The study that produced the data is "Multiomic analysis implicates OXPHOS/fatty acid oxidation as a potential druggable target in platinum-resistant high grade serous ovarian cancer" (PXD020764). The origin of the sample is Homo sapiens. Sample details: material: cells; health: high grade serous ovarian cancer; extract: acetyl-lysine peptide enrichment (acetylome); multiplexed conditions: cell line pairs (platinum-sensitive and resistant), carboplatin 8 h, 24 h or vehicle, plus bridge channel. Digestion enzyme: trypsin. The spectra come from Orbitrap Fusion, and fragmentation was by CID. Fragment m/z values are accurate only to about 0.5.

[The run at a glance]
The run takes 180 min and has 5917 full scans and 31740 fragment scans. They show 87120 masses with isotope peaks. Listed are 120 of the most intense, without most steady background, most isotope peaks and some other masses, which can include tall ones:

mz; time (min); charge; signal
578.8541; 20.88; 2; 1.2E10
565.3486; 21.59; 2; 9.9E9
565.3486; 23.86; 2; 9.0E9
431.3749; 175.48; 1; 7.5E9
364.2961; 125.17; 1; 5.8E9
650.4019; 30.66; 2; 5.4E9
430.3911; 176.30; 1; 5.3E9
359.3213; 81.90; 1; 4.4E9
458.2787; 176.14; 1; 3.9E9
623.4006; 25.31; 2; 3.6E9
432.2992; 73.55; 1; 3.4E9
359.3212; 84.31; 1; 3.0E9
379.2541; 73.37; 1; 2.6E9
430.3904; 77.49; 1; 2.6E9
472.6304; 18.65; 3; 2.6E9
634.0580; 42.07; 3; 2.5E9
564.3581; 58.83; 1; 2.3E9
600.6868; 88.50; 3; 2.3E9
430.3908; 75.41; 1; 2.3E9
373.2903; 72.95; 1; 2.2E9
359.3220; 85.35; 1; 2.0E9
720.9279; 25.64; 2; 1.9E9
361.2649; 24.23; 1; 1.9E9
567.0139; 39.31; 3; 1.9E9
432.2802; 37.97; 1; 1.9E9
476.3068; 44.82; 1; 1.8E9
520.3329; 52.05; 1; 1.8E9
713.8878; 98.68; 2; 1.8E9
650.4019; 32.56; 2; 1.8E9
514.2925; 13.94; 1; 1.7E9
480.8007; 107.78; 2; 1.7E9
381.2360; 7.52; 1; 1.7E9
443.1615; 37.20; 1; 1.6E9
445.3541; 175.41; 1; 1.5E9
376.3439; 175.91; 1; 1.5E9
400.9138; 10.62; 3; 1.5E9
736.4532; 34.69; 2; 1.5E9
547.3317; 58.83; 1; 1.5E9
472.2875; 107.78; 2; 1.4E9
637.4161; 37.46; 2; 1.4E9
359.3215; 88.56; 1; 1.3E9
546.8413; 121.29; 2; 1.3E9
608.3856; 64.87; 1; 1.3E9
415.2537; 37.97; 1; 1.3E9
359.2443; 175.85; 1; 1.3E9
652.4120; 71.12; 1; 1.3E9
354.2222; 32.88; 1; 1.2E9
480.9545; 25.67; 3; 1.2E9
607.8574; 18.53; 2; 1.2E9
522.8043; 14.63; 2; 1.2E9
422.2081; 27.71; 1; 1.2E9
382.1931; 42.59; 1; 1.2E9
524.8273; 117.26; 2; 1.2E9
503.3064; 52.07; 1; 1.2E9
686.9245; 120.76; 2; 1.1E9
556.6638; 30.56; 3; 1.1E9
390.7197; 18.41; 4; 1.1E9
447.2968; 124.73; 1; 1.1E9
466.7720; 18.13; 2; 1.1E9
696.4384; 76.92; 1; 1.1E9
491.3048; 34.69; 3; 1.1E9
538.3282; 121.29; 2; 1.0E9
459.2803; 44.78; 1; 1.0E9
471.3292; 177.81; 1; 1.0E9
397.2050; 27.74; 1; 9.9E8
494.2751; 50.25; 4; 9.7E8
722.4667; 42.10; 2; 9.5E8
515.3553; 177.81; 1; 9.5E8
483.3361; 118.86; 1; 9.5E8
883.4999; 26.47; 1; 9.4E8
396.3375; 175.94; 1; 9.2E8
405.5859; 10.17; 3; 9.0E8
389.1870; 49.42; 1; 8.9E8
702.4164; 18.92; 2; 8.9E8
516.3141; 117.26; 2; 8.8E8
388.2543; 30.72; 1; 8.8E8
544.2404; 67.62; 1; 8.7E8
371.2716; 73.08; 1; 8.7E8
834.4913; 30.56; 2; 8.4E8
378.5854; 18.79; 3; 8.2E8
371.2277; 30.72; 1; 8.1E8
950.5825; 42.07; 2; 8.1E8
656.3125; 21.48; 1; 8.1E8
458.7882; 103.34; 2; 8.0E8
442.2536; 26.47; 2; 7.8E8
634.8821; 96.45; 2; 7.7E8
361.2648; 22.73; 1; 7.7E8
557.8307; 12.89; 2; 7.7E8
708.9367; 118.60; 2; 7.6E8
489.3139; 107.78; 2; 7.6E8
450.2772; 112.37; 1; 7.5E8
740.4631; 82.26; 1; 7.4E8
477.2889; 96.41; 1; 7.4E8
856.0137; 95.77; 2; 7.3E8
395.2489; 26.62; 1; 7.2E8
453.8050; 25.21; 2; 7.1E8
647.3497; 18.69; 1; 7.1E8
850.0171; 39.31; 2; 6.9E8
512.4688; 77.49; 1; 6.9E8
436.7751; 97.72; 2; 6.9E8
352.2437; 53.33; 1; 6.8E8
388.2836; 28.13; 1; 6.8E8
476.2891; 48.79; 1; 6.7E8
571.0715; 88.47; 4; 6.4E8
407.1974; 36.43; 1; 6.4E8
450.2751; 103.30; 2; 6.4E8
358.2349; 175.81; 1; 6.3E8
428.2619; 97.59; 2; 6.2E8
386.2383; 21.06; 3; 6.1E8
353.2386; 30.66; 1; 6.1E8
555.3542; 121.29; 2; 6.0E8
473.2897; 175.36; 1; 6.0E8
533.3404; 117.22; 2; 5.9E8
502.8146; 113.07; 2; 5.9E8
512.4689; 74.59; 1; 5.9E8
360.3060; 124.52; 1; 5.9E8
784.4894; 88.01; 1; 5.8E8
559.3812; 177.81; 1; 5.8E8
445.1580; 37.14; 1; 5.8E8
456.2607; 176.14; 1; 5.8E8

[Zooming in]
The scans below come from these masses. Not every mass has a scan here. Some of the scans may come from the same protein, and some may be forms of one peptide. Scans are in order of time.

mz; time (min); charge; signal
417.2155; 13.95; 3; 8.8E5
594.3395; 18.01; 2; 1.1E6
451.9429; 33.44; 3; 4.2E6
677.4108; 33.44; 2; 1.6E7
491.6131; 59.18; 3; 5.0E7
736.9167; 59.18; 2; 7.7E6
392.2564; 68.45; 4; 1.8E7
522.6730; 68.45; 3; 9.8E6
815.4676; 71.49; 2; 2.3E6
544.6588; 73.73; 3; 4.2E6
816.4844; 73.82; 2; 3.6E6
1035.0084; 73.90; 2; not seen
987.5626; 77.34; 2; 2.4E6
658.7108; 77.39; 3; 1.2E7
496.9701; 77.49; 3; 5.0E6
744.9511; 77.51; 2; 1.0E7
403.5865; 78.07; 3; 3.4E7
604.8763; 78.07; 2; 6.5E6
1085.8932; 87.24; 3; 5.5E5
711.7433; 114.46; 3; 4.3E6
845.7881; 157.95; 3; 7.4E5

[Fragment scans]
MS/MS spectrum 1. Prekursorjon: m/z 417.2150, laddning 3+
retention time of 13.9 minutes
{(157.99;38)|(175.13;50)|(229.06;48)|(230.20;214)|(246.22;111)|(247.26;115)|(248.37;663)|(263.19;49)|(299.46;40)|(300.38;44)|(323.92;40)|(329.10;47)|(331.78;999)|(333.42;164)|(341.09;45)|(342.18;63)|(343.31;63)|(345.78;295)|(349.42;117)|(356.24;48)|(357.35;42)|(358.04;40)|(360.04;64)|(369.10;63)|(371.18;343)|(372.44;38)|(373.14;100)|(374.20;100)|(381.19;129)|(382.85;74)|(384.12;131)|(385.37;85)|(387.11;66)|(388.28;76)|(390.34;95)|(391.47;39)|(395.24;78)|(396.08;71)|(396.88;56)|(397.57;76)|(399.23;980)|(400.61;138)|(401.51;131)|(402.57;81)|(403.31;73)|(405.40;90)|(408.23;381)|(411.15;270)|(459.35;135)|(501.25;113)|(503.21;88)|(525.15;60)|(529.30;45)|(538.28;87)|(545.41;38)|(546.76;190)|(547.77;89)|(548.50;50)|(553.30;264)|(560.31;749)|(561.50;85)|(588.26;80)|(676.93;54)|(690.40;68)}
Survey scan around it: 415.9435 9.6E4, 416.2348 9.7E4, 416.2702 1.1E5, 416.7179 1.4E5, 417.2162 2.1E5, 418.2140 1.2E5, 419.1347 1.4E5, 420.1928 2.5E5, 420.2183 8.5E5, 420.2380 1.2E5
Best match: (+229.16)-C(+57.02)YHGK(+42.01)TGR
How sure: 98%
Protein: Large ribosomal subunit protein eL21 (RPL21, P46778)
Labelled peaks: 175.13 y1 | 333.42 y3 | 345.78 b3²⁺ | 349.42 y6²⁺ | 374.20 b4²⁺ | 390.34 b1 | 459.35 b5²⁺ | 503.21 y4 | 538.28 b7²⁺ | 553.30 b2 | 560.31 y5 | 561.50 y5 isotope | 690.40 b3

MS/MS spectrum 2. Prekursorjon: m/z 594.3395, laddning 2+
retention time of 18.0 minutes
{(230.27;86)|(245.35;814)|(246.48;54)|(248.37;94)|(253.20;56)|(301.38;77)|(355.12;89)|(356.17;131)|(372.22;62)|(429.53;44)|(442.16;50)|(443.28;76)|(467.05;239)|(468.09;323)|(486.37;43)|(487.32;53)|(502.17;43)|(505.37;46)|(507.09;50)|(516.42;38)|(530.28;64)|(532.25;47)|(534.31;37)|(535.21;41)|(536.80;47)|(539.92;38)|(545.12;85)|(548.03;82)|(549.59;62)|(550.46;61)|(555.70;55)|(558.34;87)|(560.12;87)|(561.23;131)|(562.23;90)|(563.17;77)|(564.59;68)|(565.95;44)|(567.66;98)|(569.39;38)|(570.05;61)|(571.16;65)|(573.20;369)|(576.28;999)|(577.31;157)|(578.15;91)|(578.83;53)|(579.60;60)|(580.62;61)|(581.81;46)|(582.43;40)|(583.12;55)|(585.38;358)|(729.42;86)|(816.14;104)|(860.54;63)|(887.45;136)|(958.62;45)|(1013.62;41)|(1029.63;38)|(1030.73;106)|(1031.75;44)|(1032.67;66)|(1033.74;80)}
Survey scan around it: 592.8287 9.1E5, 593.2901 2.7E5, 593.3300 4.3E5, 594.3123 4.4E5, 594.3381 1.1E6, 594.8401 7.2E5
Best match: (+229.16)-AAGGSGVGGK(+42.01)R
How sure: 99%
Protein: Ribosome biogenesis protein NOP53 (NOP53, Q9NZM5)
Labelled peaks: 372.22 b2 | 442.16 y4-NH3 | 486.37 b4 | 558.34 y5 | 573.20 b5 | 585.38 prec-H2O²⁺ | 729.42 b7 | 887.45 y10 | 1013.62 b10

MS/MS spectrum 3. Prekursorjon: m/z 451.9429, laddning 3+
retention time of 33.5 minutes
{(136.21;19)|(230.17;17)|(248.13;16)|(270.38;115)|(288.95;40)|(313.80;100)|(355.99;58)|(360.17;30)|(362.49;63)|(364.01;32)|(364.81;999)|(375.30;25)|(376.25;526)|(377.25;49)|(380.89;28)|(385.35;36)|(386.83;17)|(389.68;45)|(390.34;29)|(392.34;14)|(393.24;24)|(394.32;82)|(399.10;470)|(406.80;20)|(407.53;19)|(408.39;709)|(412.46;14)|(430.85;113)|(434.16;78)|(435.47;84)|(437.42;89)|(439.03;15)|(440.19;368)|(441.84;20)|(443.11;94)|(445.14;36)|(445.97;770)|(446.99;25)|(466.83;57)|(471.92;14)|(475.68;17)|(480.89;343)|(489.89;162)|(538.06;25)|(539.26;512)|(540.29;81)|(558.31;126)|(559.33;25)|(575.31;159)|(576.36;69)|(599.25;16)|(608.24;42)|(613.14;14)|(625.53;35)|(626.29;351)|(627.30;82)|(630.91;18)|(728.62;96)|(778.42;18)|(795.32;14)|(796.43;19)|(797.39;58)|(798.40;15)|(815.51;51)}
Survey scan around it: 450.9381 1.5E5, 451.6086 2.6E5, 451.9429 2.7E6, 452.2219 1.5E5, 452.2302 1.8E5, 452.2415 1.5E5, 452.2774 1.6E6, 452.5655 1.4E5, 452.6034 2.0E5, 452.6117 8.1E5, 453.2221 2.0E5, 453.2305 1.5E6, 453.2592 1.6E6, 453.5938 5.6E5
Best match: (+229.16)-VTQK(+42.01)SYK(+229.16)
How sure: 95%
Protein: Keratin, type II cytoskeletal 8 (KRT8, P05787) (or a close relative)
Labelled peaks: 270.38 y2²⁺ | 313.80 y3²⁺ | 364.81 b4²⁺ | 376.25 y1 | 377.25 y1 isotope | 399.10 y4²⁺ | 408.39 b5²⁺ | 445.97 prec-H2O³⁺ | 480.89 b6-H2O²⁺ | 489.89 b6²⁺ | 539.26 y2 | 558.31 b3 | 559.33 b3 isotope | 608.24 y3-H2O | 626.29 y3 | 627.30 y3 isotope | 728.62 b4 | 815.51 b5

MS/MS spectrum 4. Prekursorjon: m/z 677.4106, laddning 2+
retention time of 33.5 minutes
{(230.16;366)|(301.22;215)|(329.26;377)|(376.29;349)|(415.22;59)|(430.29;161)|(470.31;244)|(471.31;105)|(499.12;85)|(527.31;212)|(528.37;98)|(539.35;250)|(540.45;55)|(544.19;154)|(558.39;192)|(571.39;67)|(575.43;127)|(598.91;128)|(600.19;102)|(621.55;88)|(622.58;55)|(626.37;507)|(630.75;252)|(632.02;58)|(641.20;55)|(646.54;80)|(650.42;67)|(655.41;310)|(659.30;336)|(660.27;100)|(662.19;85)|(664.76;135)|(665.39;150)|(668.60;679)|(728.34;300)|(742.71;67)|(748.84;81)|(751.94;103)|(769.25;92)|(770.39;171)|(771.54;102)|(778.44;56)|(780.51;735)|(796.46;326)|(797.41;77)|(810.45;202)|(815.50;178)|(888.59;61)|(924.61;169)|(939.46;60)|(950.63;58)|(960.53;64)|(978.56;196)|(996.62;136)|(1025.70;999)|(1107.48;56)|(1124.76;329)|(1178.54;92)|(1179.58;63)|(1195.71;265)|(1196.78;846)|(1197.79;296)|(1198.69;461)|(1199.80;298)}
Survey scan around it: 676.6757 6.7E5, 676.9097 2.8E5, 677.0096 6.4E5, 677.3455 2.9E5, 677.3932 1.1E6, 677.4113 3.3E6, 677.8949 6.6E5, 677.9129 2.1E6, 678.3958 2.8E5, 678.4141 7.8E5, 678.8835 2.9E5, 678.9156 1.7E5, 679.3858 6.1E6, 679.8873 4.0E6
Same neutral mass as scan 3, at another charge and at about the same time. The peaks in common include scan 3's b3, b4, b5, y1, y2 and y3.
Best match: (+229.16)-VTQK(+42.01)SYK(+229.16)
How sure: 99%
Protein: Keratin, type II cytoskeletal 8 (KRT8, P05787) (or a close relative)
Labelled peaks: 301.22 a1 | 329.26 b1 | 376.29 y1 | 430.29 b2 | 539.35 y2 | 558.39 b3 | 626.37 y3 | 668.60 prec-H2O²⁺ | 728.34 b4 | 778.44 y4-H2O | 796.46 y4 | 815.50 b5 | 924.61 y5 | 950.63 a6 | 960.53 b6-H2O | 978.56 b6 | 1025.70 y6

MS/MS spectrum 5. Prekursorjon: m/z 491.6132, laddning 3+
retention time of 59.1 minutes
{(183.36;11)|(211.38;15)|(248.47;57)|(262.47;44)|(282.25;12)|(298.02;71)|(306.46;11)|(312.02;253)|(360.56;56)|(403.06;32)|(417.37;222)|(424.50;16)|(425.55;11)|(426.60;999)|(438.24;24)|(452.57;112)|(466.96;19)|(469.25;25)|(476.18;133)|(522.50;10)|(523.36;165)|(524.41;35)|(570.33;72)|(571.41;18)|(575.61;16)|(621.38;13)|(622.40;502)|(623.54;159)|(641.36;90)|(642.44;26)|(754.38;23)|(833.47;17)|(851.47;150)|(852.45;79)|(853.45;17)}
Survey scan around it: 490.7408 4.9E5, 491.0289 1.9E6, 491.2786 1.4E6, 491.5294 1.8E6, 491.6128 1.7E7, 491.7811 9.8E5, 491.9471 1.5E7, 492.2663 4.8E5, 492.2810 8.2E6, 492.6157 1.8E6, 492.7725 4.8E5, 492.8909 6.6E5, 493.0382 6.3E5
Best match: (+229.16)-HGVVPLATYMR
How sure: 99%
Protein: Large ribosomal subunit protein eL21 (RPL21, P46778)
Labelled peaks: 262.47 b3²⁺ | 312.02 b4²⁺ | 360.56 b5²⁺ | 426.60 y7²⁺ | 452.57 b7²⁺ | 469.25 y3 | 476.18 y8²⁺ | 523.36 b3 | 524.41 b3 isotope | 570.33 y4 | 571.41 y4 isotope | 622.40 b4 | 623.54 b4 isotope | 641.36 y5 | 642.44 y5 isotope | 754.38 y6 | 851.47 y7 | 852.45 y7 isotope

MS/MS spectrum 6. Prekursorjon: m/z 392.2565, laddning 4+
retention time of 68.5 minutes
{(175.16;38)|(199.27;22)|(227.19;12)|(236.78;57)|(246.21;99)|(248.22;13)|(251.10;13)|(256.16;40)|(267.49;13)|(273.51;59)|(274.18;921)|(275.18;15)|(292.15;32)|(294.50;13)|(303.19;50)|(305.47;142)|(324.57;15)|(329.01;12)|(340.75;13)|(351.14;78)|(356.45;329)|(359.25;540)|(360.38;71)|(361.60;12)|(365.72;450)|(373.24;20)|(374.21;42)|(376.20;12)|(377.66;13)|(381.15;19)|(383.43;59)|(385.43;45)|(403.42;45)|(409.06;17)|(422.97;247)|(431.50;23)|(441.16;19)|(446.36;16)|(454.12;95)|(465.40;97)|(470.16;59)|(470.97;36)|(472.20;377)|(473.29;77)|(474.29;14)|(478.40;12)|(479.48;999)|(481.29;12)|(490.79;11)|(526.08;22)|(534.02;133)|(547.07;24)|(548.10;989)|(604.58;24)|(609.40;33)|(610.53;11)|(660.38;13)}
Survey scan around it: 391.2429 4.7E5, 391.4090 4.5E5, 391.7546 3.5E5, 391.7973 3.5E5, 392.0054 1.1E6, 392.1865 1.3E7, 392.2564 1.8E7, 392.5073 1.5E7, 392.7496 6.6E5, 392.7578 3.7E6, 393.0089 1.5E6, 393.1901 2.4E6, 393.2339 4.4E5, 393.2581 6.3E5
Best match: (+229.16)-K(+229.16)WALHILAR
How sure: 99%
Protein: Importin-7 (IPO7, O95373)
Labelled peaks: 175.16 y1 | 236.78 y4²⁺ | 246.21 y2 | 305.47 y5²⁺ | 359.25 y3 | 360.38 y3 isotope | 365.72 b5³⁺ | 422.97 b3²⁺ | 472.20 y4 | 473.29 y4 isotope | 479.48 b4²⁺ | 548.10 b5²⁺ | 604.58 b6²⁺ | 609.40 y5 | 610.53 y5 isotope

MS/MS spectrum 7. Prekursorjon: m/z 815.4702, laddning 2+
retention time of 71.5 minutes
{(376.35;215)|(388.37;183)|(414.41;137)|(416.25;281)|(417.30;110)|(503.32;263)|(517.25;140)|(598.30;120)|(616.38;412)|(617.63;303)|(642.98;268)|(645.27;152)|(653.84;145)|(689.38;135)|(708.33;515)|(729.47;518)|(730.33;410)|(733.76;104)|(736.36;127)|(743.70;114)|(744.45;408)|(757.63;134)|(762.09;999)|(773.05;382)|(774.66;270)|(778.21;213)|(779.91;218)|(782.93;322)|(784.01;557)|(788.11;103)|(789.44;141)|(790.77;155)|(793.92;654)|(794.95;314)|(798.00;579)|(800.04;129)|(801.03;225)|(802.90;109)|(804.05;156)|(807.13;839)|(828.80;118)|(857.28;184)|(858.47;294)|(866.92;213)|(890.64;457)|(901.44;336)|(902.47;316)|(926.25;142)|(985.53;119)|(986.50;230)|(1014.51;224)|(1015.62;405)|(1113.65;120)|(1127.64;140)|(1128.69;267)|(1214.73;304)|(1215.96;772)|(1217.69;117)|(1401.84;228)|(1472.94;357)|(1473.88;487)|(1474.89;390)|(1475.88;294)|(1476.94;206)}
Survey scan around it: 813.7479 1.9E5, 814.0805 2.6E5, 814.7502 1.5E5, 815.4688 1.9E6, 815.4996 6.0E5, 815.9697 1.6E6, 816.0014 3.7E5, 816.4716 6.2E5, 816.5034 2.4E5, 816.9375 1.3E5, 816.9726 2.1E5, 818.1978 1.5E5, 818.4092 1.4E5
Best match: (+229.16)-WSLLQQQK(+42.01)TAR
How sure: 99%
Protein: Keratin, type II cytoskeletal 8 (KRT8, P05787) (or a close relative)
Labelled peaks: 388.37 a1 | 416.25 b1 | 417.30 b1 isotope | 503.32 b2 | 517.25 y4 | 598.30 b3-H2O | 616.38 b3 | 645.27 y5 | 729.47 b4 | 901.44 y7 | 985.53 b6 | 1014.51 y8 | 1113.65 b7 | 1127.64 y9 | 1214.73 y10

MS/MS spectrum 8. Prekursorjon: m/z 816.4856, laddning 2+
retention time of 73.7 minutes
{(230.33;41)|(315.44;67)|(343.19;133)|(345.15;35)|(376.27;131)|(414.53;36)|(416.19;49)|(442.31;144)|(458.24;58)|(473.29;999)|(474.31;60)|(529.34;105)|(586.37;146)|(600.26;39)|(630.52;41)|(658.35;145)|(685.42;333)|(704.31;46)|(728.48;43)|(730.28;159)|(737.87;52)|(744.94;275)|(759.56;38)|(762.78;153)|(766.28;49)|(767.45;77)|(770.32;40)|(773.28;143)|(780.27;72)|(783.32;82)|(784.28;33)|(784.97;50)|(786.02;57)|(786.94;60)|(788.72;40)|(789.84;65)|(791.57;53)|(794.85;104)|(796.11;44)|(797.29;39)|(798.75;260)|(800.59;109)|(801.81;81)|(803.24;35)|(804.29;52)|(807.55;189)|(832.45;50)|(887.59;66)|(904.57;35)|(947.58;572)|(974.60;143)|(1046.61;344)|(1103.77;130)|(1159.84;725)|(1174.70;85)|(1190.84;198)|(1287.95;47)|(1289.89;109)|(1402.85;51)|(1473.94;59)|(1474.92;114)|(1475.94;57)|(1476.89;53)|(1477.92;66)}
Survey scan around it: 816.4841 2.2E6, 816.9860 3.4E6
Best match: (+229.16)-LVSESSDVLPK(+229.16)
How sure: 99%
Protein: Keratin, type II cytoskeletal 8 (KRT8, P05787) (or a close relative)
Labelled peaks: 315.44 a1 | 343.19 b1 | 376.27 y1 | 442.31 b2 | 473.29 y2 | 474.31 y2 isotope | 529.34 b3 | 586.37 y3 | 630.52 a4 | 658.35 b4 | 685.42 y4 | 800.59 y5 | 807.55 prec-H2O²⁺ | 832.45 b6 | 887.59 y6 | 947.58 b7 | 974.60 y7 | 1046.61 b8 | 1103.77 y8 | 1159.84 b9 | 1190.84 y9 | 1289.89 y10

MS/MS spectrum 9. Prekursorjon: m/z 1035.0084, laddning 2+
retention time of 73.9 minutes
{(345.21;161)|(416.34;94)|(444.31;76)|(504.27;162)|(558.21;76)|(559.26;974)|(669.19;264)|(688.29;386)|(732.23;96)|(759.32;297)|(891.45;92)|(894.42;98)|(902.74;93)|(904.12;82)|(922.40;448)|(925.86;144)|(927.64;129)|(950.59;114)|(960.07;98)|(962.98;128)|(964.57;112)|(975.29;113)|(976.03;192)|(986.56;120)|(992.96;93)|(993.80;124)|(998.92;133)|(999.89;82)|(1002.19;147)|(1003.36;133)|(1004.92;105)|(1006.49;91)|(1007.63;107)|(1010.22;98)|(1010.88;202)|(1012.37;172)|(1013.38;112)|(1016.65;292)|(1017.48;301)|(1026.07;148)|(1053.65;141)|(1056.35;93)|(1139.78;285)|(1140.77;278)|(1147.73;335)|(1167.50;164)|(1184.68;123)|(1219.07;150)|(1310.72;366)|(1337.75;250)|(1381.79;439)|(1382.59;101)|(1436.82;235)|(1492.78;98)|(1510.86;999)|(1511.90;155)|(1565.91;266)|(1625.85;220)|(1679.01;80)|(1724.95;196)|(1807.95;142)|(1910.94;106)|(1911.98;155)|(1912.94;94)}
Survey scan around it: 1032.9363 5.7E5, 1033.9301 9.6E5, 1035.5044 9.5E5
Best match: (+229.16)-DVDEAYMNK(+42.01)VELESR
How sure: 99%
Protein: Keratin, type II cytoskeletal 8 (KRT8, P05787) (or a close relative)
Labelled peaks: 345.21 b1 | 416.34 a2 | 444.31 b2 | 504.27 y4 | 559.26 b3 | 688.29 b4 | 759.32 b5 | 894.42 a6 | 902.74 y7 | 922.40 b6 | 1016.65 y8 | 1026.07 prec-H2O²⁺ | 1053.65 b7 | 1147.73 y9 | 1167.50 b8 | 1310.72 y10 | 1337.75 b9 | 1381.79 y11 | 1382.59 y11 isotope | 1436.82 b10 | 1492.78 y12-H2O | 1510.86 y12 | 1511.90 y12 isotope | 1565.91 b11 | 1625.85 y13 | 1679.01 b12 | 1724.95 y14 | 1807.95 b13

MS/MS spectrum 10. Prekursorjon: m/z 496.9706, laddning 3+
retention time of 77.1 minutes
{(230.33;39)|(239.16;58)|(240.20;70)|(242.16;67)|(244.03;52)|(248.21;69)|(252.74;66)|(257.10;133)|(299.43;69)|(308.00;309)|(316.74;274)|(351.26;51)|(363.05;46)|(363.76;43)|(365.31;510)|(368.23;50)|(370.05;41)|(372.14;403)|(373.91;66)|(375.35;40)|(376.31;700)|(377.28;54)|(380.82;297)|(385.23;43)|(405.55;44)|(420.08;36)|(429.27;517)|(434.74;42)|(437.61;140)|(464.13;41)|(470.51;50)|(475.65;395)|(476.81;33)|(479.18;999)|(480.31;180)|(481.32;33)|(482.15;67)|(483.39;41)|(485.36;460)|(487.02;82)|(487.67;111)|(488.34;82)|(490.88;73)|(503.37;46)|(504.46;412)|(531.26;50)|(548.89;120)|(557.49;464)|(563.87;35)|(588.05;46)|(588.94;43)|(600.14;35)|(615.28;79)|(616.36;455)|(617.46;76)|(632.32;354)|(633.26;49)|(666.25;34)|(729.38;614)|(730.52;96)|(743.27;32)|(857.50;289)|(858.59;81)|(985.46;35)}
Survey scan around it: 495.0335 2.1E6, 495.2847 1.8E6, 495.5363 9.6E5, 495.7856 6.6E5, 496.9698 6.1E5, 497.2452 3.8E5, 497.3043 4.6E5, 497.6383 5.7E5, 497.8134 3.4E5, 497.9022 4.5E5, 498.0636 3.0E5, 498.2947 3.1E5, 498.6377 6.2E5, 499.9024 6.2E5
Against scan 7, this peptide measures about 141.04 Da lighter. The peaks in common include scan 7's b2, b3 and b4. Moved by the same mass: scan 7's y4 to 376.31 (y1 here), y5 to 504.46 (y2 here).
Best match: (+229.16)-WSLLQQQK(+229.16)
How sure: 99%
Protein: Keratin, type II cytoskeletal 8 (KRT8, P05787) (or a close relative)
Labelled peaks: 316.74 y3²⁺ | 365.31 b4²⁺ | 376.31 y1 | 377.28 y1 isotope | 380.82 y4²⁺ | 429.27 b5²⁺ | 437.61 y5²⁺ | 503.37 b2 | 504.46 y2 | 557.49 b7²⁺ | 616.36 b3 | 617.46 b3 isotope | 632.32 y3 | 633.26 y3 isotope | 729.38 b4 | 730.52 b4 isotope | 857.50 b5 | 858.59 b5 isotope

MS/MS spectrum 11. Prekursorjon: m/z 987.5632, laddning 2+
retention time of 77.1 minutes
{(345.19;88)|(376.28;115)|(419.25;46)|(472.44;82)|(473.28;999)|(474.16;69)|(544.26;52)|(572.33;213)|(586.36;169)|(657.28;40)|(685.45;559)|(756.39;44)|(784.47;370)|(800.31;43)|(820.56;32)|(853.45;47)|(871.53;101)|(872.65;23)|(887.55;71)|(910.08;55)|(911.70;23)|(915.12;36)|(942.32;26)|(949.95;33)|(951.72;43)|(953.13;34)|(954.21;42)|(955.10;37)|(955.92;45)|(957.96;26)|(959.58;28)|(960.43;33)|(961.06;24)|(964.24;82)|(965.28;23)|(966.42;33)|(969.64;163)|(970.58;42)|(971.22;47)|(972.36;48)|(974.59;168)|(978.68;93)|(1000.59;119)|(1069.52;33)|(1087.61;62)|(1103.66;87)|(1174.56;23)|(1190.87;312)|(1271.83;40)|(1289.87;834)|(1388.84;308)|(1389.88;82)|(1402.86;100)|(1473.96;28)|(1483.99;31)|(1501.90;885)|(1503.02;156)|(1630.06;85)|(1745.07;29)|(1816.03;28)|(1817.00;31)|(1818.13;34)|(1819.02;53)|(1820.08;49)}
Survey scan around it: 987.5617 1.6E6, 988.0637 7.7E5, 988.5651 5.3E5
Against scan 8, this peptide measures about 342.16 Da heavier. Shared peaks include that scan's y1, y2, y3, y6, y7, y8, y9 and y10. Moved by the same mass: that scan's b2 to 784.47 (b5 here), b3 to 871.53 (b6 here), b4 to 1000.59 (b7 here), b6 to 1174.56 (b9 here), b8 to 1388.84 (b11 here).
Best match: (+229.16)-DGK(+42.01)LVSESSDVLPK(+229.16)
How sure: 99%
Protein: Keratin, type II cytoskeletal 8 (KRT8, P05787) (or a close relative)
Labelled peaks: 345.19 b1 | 376.28 y1 | 473.28 y2 | 474.16 y2 isotope | 572.33 b3 | 586.36 y3 | 685.45 b4 or y4 | 784.47 b5 | 853.45 b6-H2O | 871.53 b6 | 872.65 b6 isotope | 887.55 y6 | 974.59 y7 | 978.68 prec-H2O²⁺ | 1000.59 b7 | 1069.52 b8-H2O | 1087.61 b8 | 1103.66 y8 | 1174.56 b9 | 1190.87 y9 | 1271.83 y10-H2O | 1289.87 y10 | 1388.84 b11 | 1389.88 b11 isotope | 1402.86 y11 | 1501.90 b12 | 1503.02 b12 isotope | 1630.06 y13

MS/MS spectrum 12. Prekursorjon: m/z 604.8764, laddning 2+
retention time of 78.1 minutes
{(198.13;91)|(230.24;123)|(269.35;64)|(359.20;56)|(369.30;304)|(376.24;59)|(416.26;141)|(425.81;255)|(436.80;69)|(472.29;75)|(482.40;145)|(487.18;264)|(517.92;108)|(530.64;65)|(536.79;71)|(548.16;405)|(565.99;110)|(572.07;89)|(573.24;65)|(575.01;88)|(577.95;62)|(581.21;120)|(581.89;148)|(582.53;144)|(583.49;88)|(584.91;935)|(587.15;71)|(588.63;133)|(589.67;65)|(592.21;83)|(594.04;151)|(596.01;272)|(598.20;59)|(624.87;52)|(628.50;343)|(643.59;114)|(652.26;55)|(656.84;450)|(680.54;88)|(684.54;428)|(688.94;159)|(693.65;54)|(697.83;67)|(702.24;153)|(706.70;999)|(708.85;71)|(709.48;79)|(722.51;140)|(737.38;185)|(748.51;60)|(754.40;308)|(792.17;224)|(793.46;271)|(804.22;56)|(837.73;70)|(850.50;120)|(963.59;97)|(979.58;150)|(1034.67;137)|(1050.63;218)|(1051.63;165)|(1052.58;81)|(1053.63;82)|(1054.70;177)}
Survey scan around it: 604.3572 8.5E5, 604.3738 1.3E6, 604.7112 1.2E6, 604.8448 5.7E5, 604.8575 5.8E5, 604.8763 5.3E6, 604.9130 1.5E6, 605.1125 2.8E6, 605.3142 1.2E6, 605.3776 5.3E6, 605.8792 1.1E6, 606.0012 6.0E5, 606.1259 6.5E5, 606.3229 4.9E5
Compared with scan 6, this peptide measures about 357.26 Da lighter. Recurring here: that scan's y3 and y4. Shifted by that mass, divided by the ion's charge: scan 6's b5²⁺ to 369.30 (b4²⁺ here).
Best match: (+229.16)-WALHILAR
How sure: 95%
Protein: Importin-7 (IPO7, O95373)
Labelled peaks: 359.20 y3 | 369.30 b4²⁺ | 416.26 b1 | 472.29 y4 | 482.40 b6²⁺ | 487.18 b2 | 517.92 b7²⁺ | 596.01 prec-H2O²⁺ | 709.48 a4 | 722.51 y6 | 737.38 b4 | 793.46 y7 | 850.50 b5 | 963.59 b6 | 1034.67 b7

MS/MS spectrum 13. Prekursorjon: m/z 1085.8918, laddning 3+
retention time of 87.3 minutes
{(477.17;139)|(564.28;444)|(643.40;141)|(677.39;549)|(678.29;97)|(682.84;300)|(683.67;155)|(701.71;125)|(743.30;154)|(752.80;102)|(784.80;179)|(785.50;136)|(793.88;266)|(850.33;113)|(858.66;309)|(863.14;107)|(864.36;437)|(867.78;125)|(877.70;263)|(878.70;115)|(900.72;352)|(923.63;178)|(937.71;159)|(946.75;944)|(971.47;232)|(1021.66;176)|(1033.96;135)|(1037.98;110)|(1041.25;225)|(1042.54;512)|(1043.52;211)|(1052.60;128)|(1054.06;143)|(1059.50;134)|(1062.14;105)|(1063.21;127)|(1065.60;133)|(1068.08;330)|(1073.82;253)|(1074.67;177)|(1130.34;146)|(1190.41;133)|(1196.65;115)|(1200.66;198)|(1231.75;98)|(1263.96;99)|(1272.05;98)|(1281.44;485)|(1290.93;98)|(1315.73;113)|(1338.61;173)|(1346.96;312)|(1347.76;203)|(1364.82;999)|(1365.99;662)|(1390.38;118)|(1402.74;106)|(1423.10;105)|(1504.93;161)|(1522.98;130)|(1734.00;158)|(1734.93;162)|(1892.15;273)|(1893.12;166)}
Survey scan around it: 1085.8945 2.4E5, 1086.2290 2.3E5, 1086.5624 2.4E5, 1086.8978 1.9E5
Best match: (+229.16)-QGEVSK(+42.01)AASADSTTEGTPADGFTVLSTK(+229.16)
How sure: 99%
Protein: Core histone macro-H2A.1 (MACROH2A1, O75367)
Labelled peaks: 477.17 y2 | 564.28 y3 | 643.40 b4 | 677.39 y4 | 678.29 y4 isotope | 682.84 y11²⁺ | 793.88 b14-H2O²⁺ | 858.66 b15-H2O²⁺ | 867.78 b15²⁺ | 877.70 y6 | 878.70 y6 isotope | 900.72 b6 | 937.71 b17-H2O²⁺ | 946.75 b17²⁺ | 971.47 b7 | 1021.66 b19-H2O²⁺ | 1042.54 b8 | 1043.52 b8 isotope | 1190.41 b22²⁺ | 1196.65 y9 | 1200.66 b10 | 1231.75 b23-H2O²⁺ | 1263.96 y23²⁺ | 1315.73 b11 | 1346.96 b25²⁺ | 1364.82 y11 | 1365.99 y11 isotope | 1390.38 b26²⁺ | 1402.74 b12 | 1504.93 y13-H2O | 1522.98 y13 | 1734.00 b15 | 1734.93 b15 isotope

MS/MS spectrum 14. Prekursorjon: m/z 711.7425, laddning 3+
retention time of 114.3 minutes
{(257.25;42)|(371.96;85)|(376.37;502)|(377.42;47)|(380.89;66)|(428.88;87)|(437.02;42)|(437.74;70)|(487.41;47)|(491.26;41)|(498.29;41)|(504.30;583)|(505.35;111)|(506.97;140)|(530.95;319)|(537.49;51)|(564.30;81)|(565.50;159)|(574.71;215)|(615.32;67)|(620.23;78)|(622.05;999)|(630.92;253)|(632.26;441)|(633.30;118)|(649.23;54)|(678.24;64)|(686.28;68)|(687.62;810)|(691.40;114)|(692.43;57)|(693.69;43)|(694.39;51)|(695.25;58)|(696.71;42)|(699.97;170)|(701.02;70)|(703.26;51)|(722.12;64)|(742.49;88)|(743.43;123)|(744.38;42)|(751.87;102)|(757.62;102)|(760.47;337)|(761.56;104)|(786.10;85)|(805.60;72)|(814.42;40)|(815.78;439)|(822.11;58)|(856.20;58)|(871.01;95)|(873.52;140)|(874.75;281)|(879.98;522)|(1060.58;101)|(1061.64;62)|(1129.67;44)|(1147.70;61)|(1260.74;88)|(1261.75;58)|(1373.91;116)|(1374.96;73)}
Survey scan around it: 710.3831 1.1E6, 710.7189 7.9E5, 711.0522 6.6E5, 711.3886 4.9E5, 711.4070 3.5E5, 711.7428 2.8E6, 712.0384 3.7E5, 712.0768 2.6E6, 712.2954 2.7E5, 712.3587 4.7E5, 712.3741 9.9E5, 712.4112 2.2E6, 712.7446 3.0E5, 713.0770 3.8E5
Relative to scan 10, this peptide measures about 644.32 Da heavier. The peaks in common include scan 10's y1, y2, y3 and y4²⁺. Moved by the same mass, divided by the ion's charge: scan 10's b2 to 1147.70 (b7 here), b3 to 1260.74 (b8 here), b4 to 1373.91 (b9 here), b4²⁺ to 687.62 (b9²⁺ here), b5²⁺ to 751.87 (b10²⁺ here).
Best match: (+229.16)-MLETK(+42.01)WSLLQQQK(+229.16)
How sure: 99%
Protein: Keratin, type II cytoskeletal 8 (KRT8, P05787) (or a close relative)
Labelled peaks: 376.37 y1 | 377.42 y1 isotope | 380.89 y4²⁺ | 487.41 y2-NH3 | 504.30 y2 | 505.35 y2 isotope | 530.95 b6²⁺ | 537.49 y7²⁺ | 565.50 b7-H2O²⁺ | 574.71 b7²⁺ | 615.32 y3-NH3 | 632.26 y3 | 633.30 y3 isotope | 687.62 b9²⁺ | 742.49 y4-H2O or b10-H2O²⁺ | 743.43 y4-NH3 | 744.38 y4-NH3 isotope | 751.87 b10²⁺ | 760.47 y4 | 761.56 y4 isotope | 815.78 b11²⁺ | 873.52 y5 | 874.75 b5 | 1060.58 b6 | 1061.64 b6 isotope | 1129.67 b7-H2O | 1147.70 b7 | 1260.74 b8 | 1261.75 b8 isotope | 1373.91 b9 | 1374.96 b9 isotope

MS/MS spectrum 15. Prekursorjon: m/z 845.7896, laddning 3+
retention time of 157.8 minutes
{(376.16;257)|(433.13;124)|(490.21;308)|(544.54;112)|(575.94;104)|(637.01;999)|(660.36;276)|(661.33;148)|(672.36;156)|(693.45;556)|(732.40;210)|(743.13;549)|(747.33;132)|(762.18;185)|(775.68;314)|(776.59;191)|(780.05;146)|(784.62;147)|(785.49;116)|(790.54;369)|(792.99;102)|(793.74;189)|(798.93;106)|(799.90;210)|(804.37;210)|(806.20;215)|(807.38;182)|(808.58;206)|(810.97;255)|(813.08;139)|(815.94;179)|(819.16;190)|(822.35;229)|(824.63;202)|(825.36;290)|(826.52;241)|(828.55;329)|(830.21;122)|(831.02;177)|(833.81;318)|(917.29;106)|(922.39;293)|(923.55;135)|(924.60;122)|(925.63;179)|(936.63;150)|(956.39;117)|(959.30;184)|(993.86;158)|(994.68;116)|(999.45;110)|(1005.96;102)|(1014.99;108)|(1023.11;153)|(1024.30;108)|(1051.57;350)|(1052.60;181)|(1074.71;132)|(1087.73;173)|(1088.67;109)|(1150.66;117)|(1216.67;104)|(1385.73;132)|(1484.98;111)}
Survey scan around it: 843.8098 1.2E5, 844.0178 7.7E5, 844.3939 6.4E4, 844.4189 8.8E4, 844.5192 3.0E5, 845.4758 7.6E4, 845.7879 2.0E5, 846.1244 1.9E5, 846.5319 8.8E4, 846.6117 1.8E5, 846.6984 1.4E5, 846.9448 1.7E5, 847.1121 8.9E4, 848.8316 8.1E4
Best match: (+229.16)-LEAELGNMQGLVEDFK(+42.01)NK(+229.16)
How sure: 99%
Protein: Keratin, type II cytoskeletal 8 (KRT8, P05787) (or a close relative)
Labelled peaks: 376.16 y1 | 490.21 y2 | 575.94 y7²⁺ | 637.01 b10²⁺ | 660.36 y3 | 661.33 y3 isotope | 672.36 b4 | 693.45 b11²⁺ | 743.13 b12²⁺ | 790.54 y11²⁺ | 922.39 y5 | 923.55 y5 isotope | 956.39 b7 | 1051.57 y6 | 1052.60 y6 isotope | 1150.66 y7 | 1385.73 b11

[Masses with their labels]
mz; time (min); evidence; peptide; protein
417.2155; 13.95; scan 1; (+229.16)-C(+57.02)YHGK(+42.01)TGR; RPL21
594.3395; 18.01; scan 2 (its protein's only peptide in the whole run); (+229.16)-AAGGSGVGGK(+42.01)R; NOP53 (rests on one peptide)
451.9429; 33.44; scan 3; (+229.16)-VTQK(+42.01)SYK(+229.16); KRT8 (or a close relative)
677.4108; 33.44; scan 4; (+229.16)-VTQK(+42.01)SYK(+229.16); KRT8 (or a close relative)
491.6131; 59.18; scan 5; (+229.16)-HGVVPLATYMR; RPL21
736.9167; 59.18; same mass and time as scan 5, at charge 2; (+229.16)-HGVVPLATYMR; RPL21
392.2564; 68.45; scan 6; (+229.16)-K(+229.16)WALHILAR; IPO7
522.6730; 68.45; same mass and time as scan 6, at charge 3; (+229.16)-K(+229.16)WALHILAR; IPO7
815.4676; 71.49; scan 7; (+229.16)-WSLLQQQK(+42.01)TAR; KRT8 (or a close relative)
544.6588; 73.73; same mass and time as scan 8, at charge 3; (+229.16)-LVSESSDVLPK(+229.16); KRT8 (or a close relative)
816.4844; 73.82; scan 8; (+229.16)-LVSESSDVLPK(+229.16); KRT8 (or a close relative)
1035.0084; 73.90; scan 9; (+229.16)-DVDEAYMNK(+42.01)VELESR; KRT8 (or a close relative)
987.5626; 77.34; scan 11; (+229.16)-DGK(+42.01)LVSESSDVLPK(+229.16); KRT8 (or a close relative)
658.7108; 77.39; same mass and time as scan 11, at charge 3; (+229.16)-DGK(+42.01)LVSESSDVLPK(+229.16); KRT8 (or a close relative)
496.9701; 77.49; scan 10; (+229.16)-WSLLQQQK(+229.16); KRT8 (or a close relative)
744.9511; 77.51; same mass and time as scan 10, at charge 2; (+229.16)-WSLLQQQK(+229.16); KRT8 (or a close relative)
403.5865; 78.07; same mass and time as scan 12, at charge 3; (+229.16)-WALHILAR; IPO7
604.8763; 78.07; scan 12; (+229.16)-WALHILAR; IPO7
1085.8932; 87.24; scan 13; (+229.16)-QGEVSK(+42.01)AASADSTTEGTPADGFTVLSTK(+229.16); MACROH2A1
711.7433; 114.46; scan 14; (+229.16)-MLETK(+42.01)WSLLQQQK(+229.16); KRT8 (or a close relative)
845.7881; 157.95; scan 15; (+229.16)-LEAELGNMQGLVEDFK(+42.01)NK(+229.16); KRT8 (or a close relative)

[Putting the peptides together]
- Scans 1 and 5: 2 peptides of Large ribosomal subunit protein eL21 (RPL21, P46778). These scans cover residues 22-32 and 56-63 of its 160 residues.
- Scans 3, 4, 7, 8, 9, 10, 11, 14 and 15: 8 peptides of Keratin, type II cytoskeletal 8 (KRT8, P05787). These scans cover residues 5-11, 118-133, 161-178, 199-213 and 470-483 of its 483 residues.
- Scans 6 and 12: 2 peptides of Importin-7 (IPO7, O95373). These scans cover residues 262-270 of its 1038 residues.